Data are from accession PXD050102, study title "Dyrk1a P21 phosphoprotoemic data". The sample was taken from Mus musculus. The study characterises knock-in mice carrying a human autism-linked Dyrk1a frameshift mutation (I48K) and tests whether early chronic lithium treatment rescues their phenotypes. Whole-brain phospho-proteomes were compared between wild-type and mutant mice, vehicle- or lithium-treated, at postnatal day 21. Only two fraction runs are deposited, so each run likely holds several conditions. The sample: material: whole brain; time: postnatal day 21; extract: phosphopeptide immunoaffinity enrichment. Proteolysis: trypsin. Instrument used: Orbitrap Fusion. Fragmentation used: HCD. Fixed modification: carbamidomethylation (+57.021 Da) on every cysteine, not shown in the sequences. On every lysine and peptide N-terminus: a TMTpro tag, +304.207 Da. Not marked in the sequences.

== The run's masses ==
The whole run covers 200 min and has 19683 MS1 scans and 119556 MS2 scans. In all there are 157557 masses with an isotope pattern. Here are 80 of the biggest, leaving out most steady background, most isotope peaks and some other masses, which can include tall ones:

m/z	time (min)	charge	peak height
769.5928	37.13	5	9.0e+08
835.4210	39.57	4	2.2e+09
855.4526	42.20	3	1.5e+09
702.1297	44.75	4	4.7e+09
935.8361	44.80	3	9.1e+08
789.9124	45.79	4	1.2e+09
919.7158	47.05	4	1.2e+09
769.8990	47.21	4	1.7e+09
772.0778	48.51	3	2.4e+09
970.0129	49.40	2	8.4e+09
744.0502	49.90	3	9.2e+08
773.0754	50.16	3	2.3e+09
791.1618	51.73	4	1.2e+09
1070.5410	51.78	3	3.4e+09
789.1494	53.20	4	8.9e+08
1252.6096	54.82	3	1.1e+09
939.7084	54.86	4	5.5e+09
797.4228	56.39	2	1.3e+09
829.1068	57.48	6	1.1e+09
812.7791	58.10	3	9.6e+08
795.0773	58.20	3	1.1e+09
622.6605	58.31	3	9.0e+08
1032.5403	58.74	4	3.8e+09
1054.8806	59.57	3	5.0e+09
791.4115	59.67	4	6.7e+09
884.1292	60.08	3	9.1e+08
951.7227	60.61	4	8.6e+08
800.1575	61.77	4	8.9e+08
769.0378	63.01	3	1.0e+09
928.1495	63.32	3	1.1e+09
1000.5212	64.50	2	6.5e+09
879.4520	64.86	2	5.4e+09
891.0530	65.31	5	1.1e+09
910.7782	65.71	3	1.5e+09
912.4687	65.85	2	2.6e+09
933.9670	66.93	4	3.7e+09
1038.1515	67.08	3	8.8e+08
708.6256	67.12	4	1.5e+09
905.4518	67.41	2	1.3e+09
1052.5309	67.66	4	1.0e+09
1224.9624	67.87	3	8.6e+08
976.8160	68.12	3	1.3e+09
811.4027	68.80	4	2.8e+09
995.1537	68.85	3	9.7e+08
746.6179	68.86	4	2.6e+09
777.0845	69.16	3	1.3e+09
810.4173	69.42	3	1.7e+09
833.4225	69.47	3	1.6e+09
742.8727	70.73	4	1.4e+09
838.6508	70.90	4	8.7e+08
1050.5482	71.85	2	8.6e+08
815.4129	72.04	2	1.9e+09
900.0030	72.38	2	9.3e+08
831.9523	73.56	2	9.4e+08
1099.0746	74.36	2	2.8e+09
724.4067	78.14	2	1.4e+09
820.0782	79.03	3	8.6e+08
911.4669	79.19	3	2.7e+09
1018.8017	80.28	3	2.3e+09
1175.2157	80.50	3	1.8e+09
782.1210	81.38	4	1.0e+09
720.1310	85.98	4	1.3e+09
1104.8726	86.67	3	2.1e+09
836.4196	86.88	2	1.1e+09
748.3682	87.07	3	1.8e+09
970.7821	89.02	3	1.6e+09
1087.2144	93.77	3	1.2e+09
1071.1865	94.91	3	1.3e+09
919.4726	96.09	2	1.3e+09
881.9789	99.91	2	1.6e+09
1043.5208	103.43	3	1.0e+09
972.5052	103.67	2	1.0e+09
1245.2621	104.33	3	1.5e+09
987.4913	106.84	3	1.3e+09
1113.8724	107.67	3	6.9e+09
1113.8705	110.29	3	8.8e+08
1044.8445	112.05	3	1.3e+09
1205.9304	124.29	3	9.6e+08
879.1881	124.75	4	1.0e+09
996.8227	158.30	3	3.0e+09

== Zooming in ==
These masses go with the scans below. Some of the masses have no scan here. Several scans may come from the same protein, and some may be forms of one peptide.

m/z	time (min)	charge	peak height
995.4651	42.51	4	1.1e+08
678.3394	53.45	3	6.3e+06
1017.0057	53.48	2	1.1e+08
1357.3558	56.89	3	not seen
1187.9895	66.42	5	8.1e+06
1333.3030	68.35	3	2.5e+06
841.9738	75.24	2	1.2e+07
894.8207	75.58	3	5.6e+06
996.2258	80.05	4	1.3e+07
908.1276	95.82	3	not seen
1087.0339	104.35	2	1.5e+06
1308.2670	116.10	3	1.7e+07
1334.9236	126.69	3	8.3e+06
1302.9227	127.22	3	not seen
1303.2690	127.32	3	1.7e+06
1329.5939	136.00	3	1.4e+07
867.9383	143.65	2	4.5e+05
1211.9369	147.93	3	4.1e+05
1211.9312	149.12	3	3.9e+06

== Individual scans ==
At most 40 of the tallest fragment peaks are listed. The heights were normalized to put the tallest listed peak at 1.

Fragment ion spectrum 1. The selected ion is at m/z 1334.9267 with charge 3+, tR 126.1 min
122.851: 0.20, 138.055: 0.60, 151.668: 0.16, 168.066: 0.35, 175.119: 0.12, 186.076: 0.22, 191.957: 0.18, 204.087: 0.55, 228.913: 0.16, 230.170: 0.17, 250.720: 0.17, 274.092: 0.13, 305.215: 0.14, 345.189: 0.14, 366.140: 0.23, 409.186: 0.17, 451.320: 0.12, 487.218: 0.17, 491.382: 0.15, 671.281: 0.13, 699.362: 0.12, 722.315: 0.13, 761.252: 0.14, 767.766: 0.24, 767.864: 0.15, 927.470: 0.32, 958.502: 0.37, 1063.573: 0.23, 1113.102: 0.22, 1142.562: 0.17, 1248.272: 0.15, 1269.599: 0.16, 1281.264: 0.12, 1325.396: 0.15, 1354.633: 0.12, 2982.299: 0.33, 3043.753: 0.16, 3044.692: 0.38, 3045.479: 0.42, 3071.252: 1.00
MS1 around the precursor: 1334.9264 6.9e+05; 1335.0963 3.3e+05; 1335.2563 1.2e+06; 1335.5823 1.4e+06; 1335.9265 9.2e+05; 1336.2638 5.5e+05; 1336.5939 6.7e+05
Best hit: GYSSLDQSPDEKPLVALDT[Phospho]DS[Phospho]DDDFDM[Oxidation]SR
P(correct): 90%
Protein: Protein FAM219A (Fam219a, Q9D772)
Peak annotations: y1 175.119; tag ion 305.215; y3-CH4SO 345.189; y3 409.186; y5 671.281; b4 699.362; y6-CH4SO 722.315; b6 927.470; b12^2 958.502; b14^2 1063.573; b15^2 1113.102; b8 1142.562; b10 1354.633

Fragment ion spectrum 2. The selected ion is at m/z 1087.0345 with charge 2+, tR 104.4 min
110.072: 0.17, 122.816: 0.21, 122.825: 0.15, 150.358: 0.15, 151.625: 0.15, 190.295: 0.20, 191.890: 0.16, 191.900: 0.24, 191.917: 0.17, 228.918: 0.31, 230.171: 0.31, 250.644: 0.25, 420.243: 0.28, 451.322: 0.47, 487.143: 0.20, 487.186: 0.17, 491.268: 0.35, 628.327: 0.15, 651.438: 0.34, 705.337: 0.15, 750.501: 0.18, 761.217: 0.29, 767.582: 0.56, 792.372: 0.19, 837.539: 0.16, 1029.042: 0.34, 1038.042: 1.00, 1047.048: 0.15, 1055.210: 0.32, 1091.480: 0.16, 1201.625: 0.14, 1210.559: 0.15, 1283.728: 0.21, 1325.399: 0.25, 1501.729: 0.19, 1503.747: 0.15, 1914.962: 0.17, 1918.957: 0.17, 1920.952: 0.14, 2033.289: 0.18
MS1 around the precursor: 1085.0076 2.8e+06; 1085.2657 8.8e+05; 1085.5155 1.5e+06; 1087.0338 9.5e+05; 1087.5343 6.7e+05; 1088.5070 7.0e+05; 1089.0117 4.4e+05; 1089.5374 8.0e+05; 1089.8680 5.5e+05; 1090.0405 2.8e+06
Best hit: DSESS[Phospho]PSDFSVSLK
P(correct): 65%
Runners-up: DSES[Phospho]SPSDFSVSLK (prob. 30%)
Protein: Cytoplasmic protein NCK2 (Nck2, O55033)
Peak annotations (top candidate): b1 420.243; y1 451.322; y3 651.438; b4-H2O 705.337; y4 750.501; b5-H3PO4 792.372; y5 837.539; prec-H3PO4^2 1038.042; b8-H3PO4 1091.480; y9 1283.728

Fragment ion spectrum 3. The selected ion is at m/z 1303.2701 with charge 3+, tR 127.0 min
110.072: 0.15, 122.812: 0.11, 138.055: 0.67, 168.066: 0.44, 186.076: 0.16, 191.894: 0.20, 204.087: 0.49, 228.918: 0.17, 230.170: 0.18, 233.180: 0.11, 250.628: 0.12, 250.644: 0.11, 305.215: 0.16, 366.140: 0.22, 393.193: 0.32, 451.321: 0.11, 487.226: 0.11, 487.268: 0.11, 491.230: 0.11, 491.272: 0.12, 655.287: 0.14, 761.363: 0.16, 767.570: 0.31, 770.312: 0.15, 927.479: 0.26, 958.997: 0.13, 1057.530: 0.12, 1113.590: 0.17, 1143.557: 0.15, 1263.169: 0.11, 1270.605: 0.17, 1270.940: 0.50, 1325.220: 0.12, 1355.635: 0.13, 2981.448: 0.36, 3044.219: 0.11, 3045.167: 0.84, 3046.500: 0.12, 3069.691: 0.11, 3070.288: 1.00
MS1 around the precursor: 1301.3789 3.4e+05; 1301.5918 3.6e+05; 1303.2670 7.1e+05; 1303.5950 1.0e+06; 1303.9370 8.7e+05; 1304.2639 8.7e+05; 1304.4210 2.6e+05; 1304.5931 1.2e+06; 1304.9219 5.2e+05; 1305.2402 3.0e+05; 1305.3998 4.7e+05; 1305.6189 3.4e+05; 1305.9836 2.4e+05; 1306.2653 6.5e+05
Best hit: GYSSLDQS[Phospho]PDEKPLVALDTDSDDDFDMSR with an M+1 precursor
P(correct): 40%
Runners-up: GYSSLDQSPDEKPLVALDTDS[Phospho]DDDFDMSR with an M+1 precursor (prob. 15%); GYSSLDQSPDEKPLVALDT[Phospho]DSDDDFDMSR with an M+1 precursor (prob. 5%)
Protein: Protein FAM219A (Fam219a, Q9D772), if the peptide is right
Peak annotations (top candidate): tag ion 305.215; y3 393.193; y5 655.287; y6 770.312; b6 927.479

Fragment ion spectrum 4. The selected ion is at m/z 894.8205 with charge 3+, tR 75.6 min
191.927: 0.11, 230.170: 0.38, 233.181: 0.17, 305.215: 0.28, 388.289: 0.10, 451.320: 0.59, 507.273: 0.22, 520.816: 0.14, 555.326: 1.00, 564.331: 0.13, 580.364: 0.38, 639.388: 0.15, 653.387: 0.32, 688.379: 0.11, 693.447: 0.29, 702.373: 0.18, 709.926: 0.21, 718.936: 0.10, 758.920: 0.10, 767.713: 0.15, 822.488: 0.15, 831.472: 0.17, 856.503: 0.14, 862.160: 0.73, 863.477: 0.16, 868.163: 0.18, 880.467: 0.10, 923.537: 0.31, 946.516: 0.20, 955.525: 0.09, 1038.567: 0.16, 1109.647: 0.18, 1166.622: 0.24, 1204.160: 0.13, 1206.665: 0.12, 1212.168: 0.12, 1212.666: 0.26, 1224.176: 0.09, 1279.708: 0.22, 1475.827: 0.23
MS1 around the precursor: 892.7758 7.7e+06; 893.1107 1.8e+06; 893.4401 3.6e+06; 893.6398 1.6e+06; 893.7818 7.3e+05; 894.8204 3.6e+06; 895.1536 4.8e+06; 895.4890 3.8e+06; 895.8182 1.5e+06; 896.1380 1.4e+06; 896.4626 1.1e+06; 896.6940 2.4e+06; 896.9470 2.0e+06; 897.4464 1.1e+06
Best hit: SDTKS[Phospho]PVLQDTEIEK
P(correct): 99%
Protein: E3 ubiquitin-protein ligase RNF168 (Rnf168, Q80XJ2)
Peak annotations: tag ion 305.215; y1 451.320; b2 507.273; b4^2 520.816; b5-H3PO4^2 555.326; y2 580.364; b7-H3PO4^2 653.387; y3 693.447; b7^2 702.373; b8-H3PO4^2 709.926; b8^2 758.920; y4 822.488; b10-H3PO4^2 831.472; prec-H3PO4^3 862.160; b10^2 880.467; y5 923.537; b12-H3PO4^2 946.516; y6 1038.567; b5-H3PO4 1109.647; y7 1166.622; y8 1279.708; y10 1475.827

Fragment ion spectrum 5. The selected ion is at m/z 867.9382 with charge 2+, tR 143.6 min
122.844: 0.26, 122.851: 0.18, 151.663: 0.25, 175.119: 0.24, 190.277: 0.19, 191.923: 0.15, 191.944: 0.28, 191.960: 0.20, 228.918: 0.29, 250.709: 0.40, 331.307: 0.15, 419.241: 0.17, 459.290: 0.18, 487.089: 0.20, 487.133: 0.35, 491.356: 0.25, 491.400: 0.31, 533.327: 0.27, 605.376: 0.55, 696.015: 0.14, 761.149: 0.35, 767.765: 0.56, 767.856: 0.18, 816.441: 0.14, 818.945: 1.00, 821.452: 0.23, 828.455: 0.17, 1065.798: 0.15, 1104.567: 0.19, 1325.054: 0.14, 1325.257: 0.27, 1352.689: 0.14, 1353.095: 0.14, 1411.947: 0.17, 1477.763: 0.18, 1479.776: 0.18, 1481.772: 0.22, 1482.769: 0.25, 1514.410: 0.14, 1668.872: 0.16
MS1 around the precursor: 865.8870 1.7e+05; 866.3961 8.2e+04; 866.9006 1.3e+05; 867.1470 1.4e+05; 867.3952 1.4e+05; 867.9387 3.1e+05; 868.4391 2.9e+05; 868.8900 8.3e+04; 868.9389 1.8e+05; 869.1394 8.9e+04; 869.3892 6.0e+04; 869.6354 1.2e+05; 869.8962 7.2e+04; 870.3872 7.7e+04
Best hit: IDVS[Phospho]DTDLGIFR
P(correct): 75%
Protein: SID1 transmembrane family, member 1 (Sidt1, E9Q247), if the peptide is right
Peak annotations: y1 175.119; b2 533.327; y5 605.376; b5-H3PO4 816.441; prec-H3PO4^2 818.945; y7 821.452; y10-H3PO4 1104.567

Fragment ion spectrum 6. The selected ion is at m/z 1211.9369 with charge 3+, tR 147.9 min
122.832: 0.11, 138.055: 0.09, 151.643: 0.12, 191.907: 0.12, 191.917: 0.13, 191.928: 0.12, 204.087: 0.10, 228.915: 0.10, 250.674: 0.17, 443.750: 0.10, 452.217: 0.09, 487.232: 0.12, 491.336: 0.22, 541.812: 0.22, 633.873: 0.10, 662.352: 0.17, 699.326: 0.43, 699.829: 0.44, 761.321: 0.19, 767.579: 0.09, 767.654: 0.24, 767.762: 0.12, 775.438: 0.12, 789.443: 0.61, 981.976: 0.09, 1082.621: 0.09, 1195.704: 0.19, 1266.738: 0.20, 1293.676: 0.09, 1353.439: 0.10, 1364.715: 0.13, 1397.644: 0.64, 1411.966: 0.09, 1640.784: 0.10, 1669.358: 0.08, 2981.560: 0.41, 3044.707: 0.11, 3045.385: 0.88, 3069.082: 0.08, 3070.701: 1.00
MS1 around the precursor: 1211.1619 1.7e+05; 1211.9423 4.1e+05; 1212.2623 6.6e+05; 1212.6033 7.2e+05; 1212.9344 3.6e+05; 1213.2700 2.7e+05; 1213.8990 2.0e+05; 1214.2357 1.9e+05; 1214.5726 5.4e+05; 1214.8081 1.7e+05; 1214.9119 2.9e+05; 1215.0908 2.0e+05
Best hit: ASGSLS[Phospho]PPVLAPLS[Phospho]PGVEIPPSHDLSLESCR
P(correct): 50%
Protein: SH2B adapter protein 1 (Sh2b1, Q91ZM2), if the peptide is right
Peak annotations: y12^2 699.326; y12^2 isotope 699.829; b6-H3PO4 789.443; b9-H3PO4 1082.621; b10-H3PO4 1195.704; b11-H3PO4 1266.738; b10 1293.676; b11 1364.715; y12 1397.644

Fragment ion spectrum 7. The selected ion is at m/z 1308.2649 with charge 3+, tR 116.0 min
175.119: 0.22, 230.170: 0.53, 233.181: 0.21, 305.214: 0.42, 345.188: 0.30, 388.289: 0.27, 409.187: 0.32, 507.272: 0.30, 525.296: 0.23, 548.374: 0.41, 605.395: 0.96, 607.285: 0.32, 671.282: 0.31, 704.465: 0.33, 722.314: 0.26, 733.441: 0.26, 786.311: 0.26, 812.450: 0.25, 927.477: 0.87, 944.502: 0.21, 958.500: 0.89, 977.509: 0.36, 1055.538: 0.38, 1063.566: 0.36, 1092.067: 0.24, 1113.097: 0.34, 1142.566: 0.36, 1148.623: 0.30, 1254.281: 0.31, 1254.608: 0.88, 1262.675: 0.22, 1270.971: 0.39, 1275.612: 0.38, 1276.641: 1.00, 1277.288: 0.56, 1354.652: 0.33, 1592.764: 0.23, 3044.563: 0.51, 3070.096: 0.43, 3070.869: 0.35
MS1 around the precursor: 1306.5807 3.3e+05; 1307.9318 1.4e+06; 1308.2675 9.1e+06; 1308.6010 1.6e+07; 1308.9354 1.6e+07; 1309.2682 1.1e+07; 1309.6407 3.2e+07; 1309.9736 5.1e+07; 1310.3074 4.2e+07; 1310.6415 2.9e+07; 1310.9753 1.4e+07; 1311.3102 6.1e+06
Against scan 1, this peptide measures about 79.99 Da lighter. The peaks in common include scan 1's b8, b10, b12^2, b14^2, b15^2, y1, y3 and y5.
Best hit: GYSSLDQSPDEKPLVALDTDS[Phospho]DDDFDM[Oxidation]SR
P(correct): 75%
Runners-up: GYSSLDQSPDEKPLVALDT[Phospho]DSDDDFDM[Oxidation]SR (prob. 25%)
Protein: Protein FAM219A (Fam219a, Q9D772)
Peak annotations (top candidate): y1 175.119; tag ion 305.214; y3-CH4SO 345.188; y3 409.187; b2 525.296; y5-CH4SO 607.285; y5 671.282; y6-CH4SO 722.314; y6 786.311; b5 812.450; b6 927.477; b12^2 958.500; b7 1055.538; b14^2 1063.566; b15^2 1113.097; b8 1142.566; b16^2 1148.623; b18^2 1262.675; prec-H3PO4^3 1275.612; b10 1354.652

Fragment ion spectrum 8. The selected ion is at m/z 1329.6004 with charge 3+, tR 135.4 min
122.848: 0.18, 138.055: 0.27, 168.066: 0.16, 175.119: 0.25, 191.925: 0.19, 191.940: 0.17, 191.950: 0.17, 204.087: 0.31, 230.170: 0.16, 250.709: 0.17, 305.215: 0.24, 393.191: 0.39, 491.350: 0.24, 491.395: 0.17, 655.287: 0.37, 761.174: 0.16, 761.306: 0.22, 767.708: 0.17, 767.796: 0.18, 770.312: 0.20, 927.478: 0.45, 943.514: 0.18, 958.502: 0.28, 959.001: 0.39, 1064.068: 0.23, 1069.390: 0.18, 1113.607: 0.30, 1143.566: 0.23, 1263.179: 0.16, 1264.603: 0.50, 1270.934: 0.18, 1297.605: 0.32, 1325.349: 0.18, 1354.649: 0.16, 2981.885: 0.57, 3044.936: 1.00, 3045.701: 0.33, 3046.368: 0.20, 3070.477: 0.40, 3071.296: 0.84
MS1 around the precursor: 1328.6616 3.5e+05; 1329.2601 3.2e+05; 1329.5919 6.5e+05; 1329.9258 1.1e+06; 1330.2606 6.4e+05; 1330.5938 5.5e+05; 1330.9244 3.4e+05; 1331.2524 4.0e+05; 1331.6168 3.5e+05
Relative to scan 1, the neutral mass is about 15.98 Da lighter. Shared peaks include scan 1's b6, b10, b12^2 and y1. Shifted by that mass: scan 1's y5 to 655.287.
Best hit: GYSSLDQSPDEKPLVALDT[Phospho]DS[Phospho]DDDFDMSR
P(correct): 65%
Runners-up: GYSSLDQS[Phospho]PDEKPLVALDTDS[Phospho]DDDFDMSR (prob. 25%)
Protein: Protein FAM219A (Fam219a, Q9D772)
Peak annotations (top candidate): y1 175.119; tag ion 305.215; y3 393.191; y5 655.287; y6 770.312; b6 927.478; b12^2 958.502; b12^2 isotope 959.001; y9-H3PO4 1069.390; b10 1354.649

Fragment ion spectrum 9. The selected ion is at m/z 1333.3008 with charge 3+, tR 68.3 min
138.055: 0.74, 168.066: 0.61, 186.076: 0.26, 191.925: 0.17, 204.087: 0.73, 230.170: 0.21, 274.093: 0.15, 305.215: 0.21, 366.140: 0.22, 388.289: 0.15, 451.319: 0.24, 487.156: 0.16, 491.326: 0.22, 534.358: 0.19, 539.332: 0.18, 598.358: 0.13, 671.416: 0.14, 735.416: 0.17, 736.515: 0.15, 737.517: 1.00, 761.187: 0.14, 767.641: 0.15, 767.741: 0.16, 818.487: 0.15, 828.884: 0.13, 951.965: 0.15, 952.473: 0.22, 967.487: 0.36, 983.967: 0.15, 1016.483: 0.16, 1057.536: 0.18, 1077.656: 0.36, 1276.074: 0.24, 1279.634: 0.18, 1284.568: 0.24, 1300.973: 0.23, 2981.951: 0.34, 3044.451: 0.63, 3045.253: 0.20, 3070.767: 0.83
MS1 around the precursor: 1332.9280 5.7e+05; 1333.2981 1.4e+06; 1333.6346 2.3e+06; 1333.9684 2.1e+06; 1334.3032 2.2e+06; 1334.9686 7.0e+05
Best hit: KPENPS[Phospho]ESDTEEPTICGPTQDDFHM[Oxidation]K
P(correct): 45%
Runners-up: KPENPSES[Phospho]DTEEPTICGPTQDDFHM[Oxidation]K (prob. 35%); KPENPSESDT[Phospho]EEPTICGPTQDDFHM[Oxidation]K (prob. 10%)
Protein: Protein SAAL1 (Saal1, Q9D2C2)
Peak annotations (top candidate): tag ion 305.215; y1 451.319; y2-CH4SO 534.358; b4^2 539.332; y2 598.358; y3-CH4SO 671.416; y3 735.416; b1 737.517; y4-CH4SO 818.487; b11^2 951.965; b11^2 isotope 952.473; b12-H3PO4^2 967.487; y14^2 983.967; b12^2 1016.483; b4 1077.656

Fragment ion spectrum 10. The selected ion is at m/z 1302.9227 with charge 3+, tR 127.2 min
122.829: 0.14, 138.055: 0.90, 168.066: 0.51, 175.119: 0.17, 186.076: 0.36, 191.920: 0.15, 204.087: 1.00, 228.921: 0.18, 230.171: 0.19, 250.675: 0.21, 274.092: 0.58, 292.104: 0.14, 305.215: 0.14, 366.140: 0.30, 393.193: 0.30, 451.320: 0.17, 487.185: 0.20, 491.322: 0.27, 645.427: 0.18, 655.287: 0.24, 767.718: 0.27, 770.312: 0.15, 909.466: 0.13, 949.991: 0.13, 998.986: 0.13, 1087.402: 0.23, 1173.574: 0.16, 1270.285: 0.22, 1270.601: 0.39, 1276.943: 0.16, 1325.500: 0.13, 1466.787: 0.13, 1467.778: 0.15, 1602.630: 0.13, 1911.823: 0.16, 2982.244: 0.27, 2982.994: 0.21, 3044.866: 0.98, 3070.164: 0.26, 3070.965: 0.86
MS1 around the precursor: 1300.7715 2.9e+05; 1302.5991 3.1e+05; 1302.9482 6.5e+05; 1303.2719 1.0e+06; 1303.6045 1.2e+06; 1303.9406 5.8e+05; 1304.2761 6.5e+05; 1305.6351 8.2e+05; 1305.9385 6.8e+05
Best hit: GYSS[Phospho]LDQSPDEKPLVALDTDSDDDFDMSR
P(correct): 45%
Runners-up: GYS[Phospho]SLDQSPDEKPLVALDTDSDDDFDMSR (prob. 40%)
Protein: Protein FAM219A (Fam219a, Q9D772)
Peak annotations (top candidate): y1 175.119; tag ion 305.215; y3 393.193; y5 655.287; y6 770.312; b6-H3PO4 909.466; y9 1087.402; prec-H3PO4^3 1270.285; y14 1602.630; y17 1911.823

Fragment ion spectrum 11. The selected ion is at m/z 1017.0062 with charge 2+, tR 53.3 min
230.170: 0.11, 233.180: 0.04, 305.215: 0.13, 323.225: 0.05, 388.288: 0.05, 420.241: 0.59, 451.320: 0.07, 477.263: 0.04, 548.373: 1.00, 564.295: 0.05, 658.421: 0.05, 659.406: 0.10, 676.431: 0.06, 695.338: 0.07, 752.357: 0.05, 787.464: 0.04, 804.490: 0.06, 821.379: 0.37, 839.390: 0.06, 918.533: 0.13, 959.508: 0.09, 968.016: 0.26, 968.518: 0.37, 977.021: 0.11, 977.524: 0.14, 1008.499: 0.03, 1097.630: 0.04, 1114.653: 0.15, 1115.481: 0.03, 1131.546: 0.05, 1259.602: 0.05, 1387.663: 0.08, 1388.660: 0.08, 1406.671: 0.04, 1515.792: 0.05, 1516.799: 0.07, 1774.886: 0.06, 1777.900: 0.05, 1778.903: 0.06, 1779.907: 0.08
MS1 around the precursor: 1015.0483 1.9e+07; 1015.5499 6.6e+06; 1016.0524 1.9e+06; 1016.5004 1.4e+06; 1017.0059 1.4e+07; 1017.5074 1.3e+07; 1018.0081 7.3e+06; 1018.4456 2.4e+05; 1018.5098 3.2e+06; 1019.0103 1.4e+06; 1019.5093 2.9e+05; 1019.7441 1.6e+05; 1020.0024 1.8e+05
Best hit: N[Deamidated]GS[Phospho]MGSPVNQQPK
P(correct): 90%
Protein: Protein FAM219A (Fam219a, Q9D772)
Peak annotations: tag ion 305.215; b1 420.241; y1 451.320; b2 477.263; y2 548.373; y3-H2O 658.421; y3-NH3 659.406; y3 676.431; y4-NH3 787.464; y4 804.490; b6-H3PO4 821.379; y5 918.533; prec-H3PO4^2 968.016; prec-H3PO4^2 isotope 968.518; prec-NH3^2 1008.499; y7-NH3 1097.630; y7 1114.653; b8 1115.481; b9-H3PO4 1131.546; b10-H3PO4 1259.602; b11-H3PO4 1387.663; b11-H3PO4 isotope 1388.660; y12-H3PO4 1515.792; y12-H3PO4 isotope 1516.799

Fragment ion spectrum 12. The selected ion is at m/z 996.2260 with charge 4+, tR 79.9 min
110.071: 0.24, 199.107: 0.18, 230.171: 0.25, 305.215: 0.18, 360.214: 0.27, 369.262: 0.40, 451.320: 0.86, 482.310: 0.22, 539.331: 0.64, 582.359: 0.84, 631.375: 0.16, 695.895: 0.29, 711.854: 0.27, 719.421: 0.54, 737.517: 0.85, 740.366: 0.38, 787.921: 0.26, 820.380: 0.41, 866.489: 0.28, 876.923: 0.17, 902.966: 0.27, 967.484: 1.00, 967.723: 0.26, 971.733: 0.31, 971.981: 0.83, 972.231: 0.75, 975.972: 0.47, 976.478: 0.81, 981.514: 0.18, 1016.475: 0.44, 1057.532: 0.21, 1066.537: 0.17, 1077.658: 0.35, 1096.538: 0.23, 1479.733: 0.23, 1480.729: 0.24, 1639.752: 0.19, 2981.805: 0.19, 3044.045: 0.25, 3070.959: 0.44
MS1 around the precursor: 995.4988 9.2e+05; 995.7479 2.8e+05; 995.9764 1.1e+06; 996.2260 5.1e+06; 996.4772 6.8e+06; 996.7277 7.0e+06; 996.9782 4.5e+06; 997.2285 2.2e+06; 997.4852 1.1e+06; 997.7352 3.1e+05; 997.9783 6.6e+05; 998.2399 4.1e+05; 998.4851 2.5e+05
Best hit: KPENPSES[Phospho]DTEEPTICGPTQDDFHMK
P(correct): 95%
Protein: Protein SAAL1 (Saal1, Q9D2C2)
Peak annotations: imm H 110.071; int(PT) 199.107; tag ion 305.215; y3^2 360.214; b1^2 369.262; y1 451.320; b3^2 482.310; b4^2 539.331; y2 582.359; b6^2 631.375; b7^2 695.895; y9^2 711.854; y3 719.421; b1 737.517; y10^2 740.366; b9-H3PO4^2 787.921; y11^2 820.380; y4 866.489; y12^2 876.923; b11-H3PO4^2 902.966; b12-H3PO4^2 967.484; prec-H3PO4^4 971.733; prec-H3PO4^4 isotope 971.981; prec-H3PO4^4 2nd isotope 972.231; y14^2 975.972; y14^2 isotope 976.478; y5 981.514; b12^2 1016.475; b14-H3PO4^2 1066.537; b4 1077.658; y6 1096.538; y10 1479.733; y10 isotope 1480.729; y11 1639.752

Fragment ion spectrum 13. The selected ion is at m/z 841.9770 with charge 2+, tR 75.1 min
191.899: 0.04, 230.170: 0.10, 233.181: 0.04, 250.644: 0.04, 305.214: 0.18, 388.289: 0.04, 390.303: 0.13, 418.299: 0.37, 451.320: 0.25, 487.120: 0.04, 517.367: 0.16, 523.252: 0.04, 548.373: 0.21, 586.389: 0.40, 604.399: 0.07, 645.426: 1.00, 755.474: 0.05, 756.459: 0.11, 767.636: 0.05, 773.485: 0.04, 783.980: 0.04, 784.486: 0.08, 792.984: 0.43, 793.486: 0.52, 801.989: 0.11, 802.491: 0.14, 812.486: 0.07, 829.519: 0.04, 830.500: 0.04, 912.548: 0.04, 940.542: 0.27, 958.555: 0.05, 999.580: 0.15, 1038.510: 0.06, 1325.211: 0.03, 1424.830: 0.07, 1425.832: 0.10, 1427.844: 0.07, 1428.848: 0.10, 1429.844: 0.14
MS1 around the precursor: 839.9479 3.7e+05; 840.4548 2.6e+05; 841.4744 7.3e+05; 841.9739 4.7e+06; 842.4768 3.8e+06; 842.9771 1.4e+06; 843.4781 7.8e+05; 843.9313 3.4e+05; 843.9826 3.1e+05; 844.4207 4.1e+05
Best hit: LVS[Phospho]PEQPPK
P(correct): 99%
Protein: Band 4.1-like protein 2 (Epb41l2, O70318)
Peak annotations: tag ion 305.214; a1 390.303; b1 418.299; y1 451.320; b2 517.367; y2 548.373; b3-H3PO4 586.389; y3 645.426; y4-H2O 755.474; y4-NH3 756.459; y4 773.485; prec-H3PO4^2 792.984; prec-H3PO4^2 isotope 793.486; b5-H3PO4 812.486; b6-H3PO4 940.542; y6 999.580; b6 1038.510

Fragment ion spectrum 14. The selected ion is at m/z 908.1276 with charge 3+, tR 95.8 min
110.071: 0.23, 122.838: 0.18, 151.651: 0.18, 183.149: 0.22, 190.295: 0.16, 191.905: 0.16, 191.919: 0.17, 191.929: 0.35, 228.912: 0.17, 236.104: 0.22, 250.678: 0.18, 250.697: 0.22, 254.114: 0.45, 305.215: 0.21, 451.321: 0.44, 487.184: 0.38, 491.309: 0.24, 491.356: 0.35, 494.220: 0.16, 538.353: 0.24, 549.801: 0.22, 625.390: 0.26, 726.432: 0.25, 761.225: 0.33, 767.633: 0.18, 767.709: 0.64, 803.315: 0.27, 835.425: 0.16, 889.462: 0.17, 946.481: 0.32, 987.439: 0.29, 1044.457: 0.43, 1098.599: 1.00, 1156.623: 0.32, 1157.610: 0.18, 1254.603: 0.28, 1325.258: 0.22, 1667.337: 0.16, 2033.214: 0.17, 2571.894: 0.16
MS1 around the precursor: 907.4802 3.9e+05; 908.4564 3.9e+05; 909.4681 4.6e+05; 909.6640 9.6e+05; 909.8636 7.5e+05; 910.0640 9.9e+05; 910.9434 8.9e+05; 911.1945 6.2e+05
Best hit: SS[Phospho]EDLAGPLPSSVPSSTTSSK
P(correct): 55%
Runners-up: S[Phospho]SEDLAGPLPSSVPSSTTSSK (prob. 35%)
Protein: SH2B adapter protein 1 (Sh2b1, Q91ZM2)
Peak annotations (top candidate): tag ion 305.215; y1 451.321; y2 538.353; y8^2 549.801; y3 625.390; y4 726.432; b4 803.315; b6-H3PO4 889.462; b7-H3PO4 946.481; b6 987.439; b7 1044.457; y8 1098.599; b9-H3PO4 1156.623; b9 1254.603

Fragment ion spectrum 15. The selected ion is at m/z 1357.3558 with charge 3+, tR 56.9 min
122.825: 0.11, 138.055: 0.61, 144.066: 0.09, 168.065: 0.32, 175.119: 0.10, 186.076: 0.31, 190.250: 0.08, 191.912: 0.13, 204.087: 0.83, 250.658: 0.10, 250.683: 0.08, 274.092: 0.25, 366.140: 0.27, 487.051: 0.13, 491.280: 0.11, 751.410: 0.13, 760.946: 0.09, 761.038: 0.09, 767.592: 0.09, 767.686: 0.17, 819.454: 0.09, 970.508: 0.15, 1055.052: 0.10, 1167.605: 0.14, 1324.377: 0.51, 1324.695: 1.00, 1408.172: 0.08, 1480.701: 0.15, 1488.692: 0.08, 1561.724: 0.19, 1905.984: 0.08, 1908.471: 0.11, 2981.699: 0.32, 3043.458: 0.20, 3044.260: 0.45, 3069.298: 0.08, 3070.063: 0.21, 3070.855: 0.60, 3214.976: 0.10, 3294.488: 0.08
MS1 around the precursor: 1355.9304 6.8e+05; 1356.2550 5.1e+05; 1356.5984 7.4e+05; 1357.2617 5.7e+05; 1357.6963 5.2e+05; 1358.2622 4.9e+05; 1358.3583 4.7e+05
Best hit: AKEVENEQTPVS[Phospho]EPEEEKGSQPGPPVER with an M+1 precursor
P(correct): 55%
Protein: Band 4.1-like protein 2 (Epb41l2, O70318), if the peptide is right
Peak annotations: y1 175.119; y7 751.410; b9^2 819.454; y15^2 970.508; y19-H3PO4^2 1167.605; prec-H3PO4^3 1324.377

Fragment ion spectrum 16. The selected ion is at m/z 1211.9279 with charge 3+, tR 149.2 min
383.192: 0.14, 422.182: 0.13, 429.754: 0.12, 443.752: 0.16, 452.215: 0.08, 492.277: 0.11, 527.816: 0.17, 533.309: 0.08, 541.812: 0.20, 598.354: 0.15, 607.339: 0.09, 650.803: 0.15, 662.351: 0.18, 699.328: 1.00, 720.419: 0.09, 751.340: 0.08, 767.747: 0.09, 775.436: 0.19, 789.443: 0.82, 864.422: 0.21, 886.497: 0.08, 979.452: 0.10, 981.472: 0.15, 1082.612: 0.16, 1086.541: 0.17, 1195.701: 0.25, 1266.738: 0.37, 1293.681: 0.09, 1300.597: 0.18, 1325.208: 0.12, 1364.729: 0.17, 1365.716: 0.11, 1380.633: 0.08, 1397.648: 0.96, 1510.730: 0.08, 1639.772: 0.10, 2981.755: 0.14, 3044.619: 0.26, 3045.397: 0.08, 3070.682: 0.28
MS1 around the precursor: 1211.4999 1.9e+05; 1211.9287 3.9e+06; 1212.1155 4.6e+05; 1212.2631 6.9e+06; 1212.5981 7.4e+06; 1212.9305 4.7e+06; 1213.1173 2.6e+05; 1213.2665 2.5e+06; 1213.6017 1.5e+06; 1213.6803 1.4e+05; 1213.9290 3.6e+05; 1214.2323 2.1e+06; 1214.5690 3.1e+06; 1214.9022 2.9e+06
Best hit: ASGSLS[Phospho]PPVLAPLS[Phospho]PGVEIPPSHDLSLESCR
P(correct): 99%
Protein: SH2B adapter protein 1 (Sh2b1, Q91ZM2)
Peak annotations: int(PGVE) 383.192; y3 422.182; b4 607.339; y11^2 650.803; y12^2 699.328; b5 720.419; y6 751.340; b6-H3PO4 789.443; y7 864.422; b7-H3PO4 886.497; y8 979.452; y18-H3PO4^2 981.472; b9-H3PO4 1082.612; y20-H3PO4^2 1086.541; b10-H3PO4 1195.701; b11-H3PO4 1266.738; b10 1293.681; y11 1300.597; b11 1364.729; y12-NH3 1380.633; y12 1397.648; y13 1510.730; y14 1639.772

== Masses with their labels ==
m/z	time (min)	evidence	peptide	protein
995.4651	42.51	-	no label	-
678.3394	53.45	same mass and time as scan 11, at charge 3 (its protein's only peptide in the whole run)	N[Deamidated]GS[Phospho]MGSPVNQQPK	Fam219a (rests on one peptide)
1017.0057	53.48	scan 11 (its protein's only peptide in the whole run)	N[Deamidated]GS[Phospho]MGSPVNQQPK	Fam219a (rests on one peptide)
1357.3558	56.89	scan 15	AKEVENEQTPVS[Phospho]EPEEEKGSQPGPPVER with an M+1 precursor (uncertain)	Epb41l2, if the peptide is right
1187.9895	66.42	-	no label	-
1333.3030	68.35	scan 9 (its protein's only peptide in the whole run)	KPENPS[Phospho]ESDTEEPTICGPTQDDFHM[Oxidation]K (site uncertain)	Saal1 (rests on one peptide)
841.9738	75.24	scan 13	LVS[Phospho]PEQPPK	Epb41l2
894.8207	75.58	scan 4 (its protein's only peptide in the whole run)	SDTKS[Phospho]PVLQDTEIEK	Rnf168 (rests on one peptide)
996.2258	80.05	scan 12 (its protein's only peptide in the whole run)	KPENPSES[Phospho]DTEEPTICGPTQDDFHMK	Saal1 (rests on one peptide)
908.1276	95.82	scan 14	SS[Phospho]EDLAGPLPSSVPSSTTSSK (site uncertain)	Sh2b1
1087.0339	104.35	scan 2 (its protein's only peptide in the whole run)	DSESS[Phospho]PSDFSVSLK (site uncertain)	Nck2 (rests on one peptide)
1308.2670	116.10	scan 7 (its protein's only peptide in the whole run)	GYSSLDQSPDEKPLVALDTDS[Phospho]DDDFDM[Oxidation]SR (site uncertain)	Fam219a (rests on one peptide)
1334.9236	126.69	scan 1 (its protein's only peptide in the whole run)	GYSSLDQSPDEKPLVALDT[Phospho]DS[Phospho]DDDFDM[Oxidation]SR	Fam219a (rests on one peptide)
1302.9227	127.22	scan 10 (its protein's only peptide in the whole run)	GYSS[Phospho]LDQSPDEKPLVALDTDSDDDFDMSR (site uncertain)	Fam219a (rests on one peptide)
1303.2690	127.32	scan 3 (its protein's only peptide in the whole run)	GYSSLDQS[Phospho]PDEKPLVALDTDSDDDFDMSR with an M+1 precursor (only a guess)	Fam219a, if the peptide is right (rests on one peptide)
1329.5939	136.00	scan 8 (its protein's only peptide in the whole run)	GYSSLDQSPDEKPLVALDT[Phospho]DS[Phospho]DDDFDMSR (site uncertain)	Fam219a (rests on one peptide)
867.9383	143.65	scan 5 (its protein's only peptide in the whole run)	IDVS[Phospho]DTDLGIFR (uncertain)	Sidt1, if the peptide is right (rests on one peptide)
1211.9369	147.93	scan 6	ASGSLS[Phospho]PPVLAPLS[Phospho]PGVEIPPSHDLSLESCR (uncertain)	Sh2b1, if the peptide is right
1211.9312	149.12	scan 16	ASGSLS[Phospho]PPVLAPLS[Phospho]PGVEIPPSHDLSLESCR	Sh2b1

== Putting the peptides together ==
- Scans 1, 7, 8, 10 and 11: 2 peptides of Protein FAM219A (Fam219a, Q9D772). These scans cover residues 39-51 and 67-95 of its 157 residues. Scan 3 may belong here too.
- Scans 14 and 16: 2 peptides of SH2B adapter protein 1 (Sh2b1, Q91ZM2). These scans cover residues 83-113 and 126-146 of its 756 residues. Scan 6 may belong here too.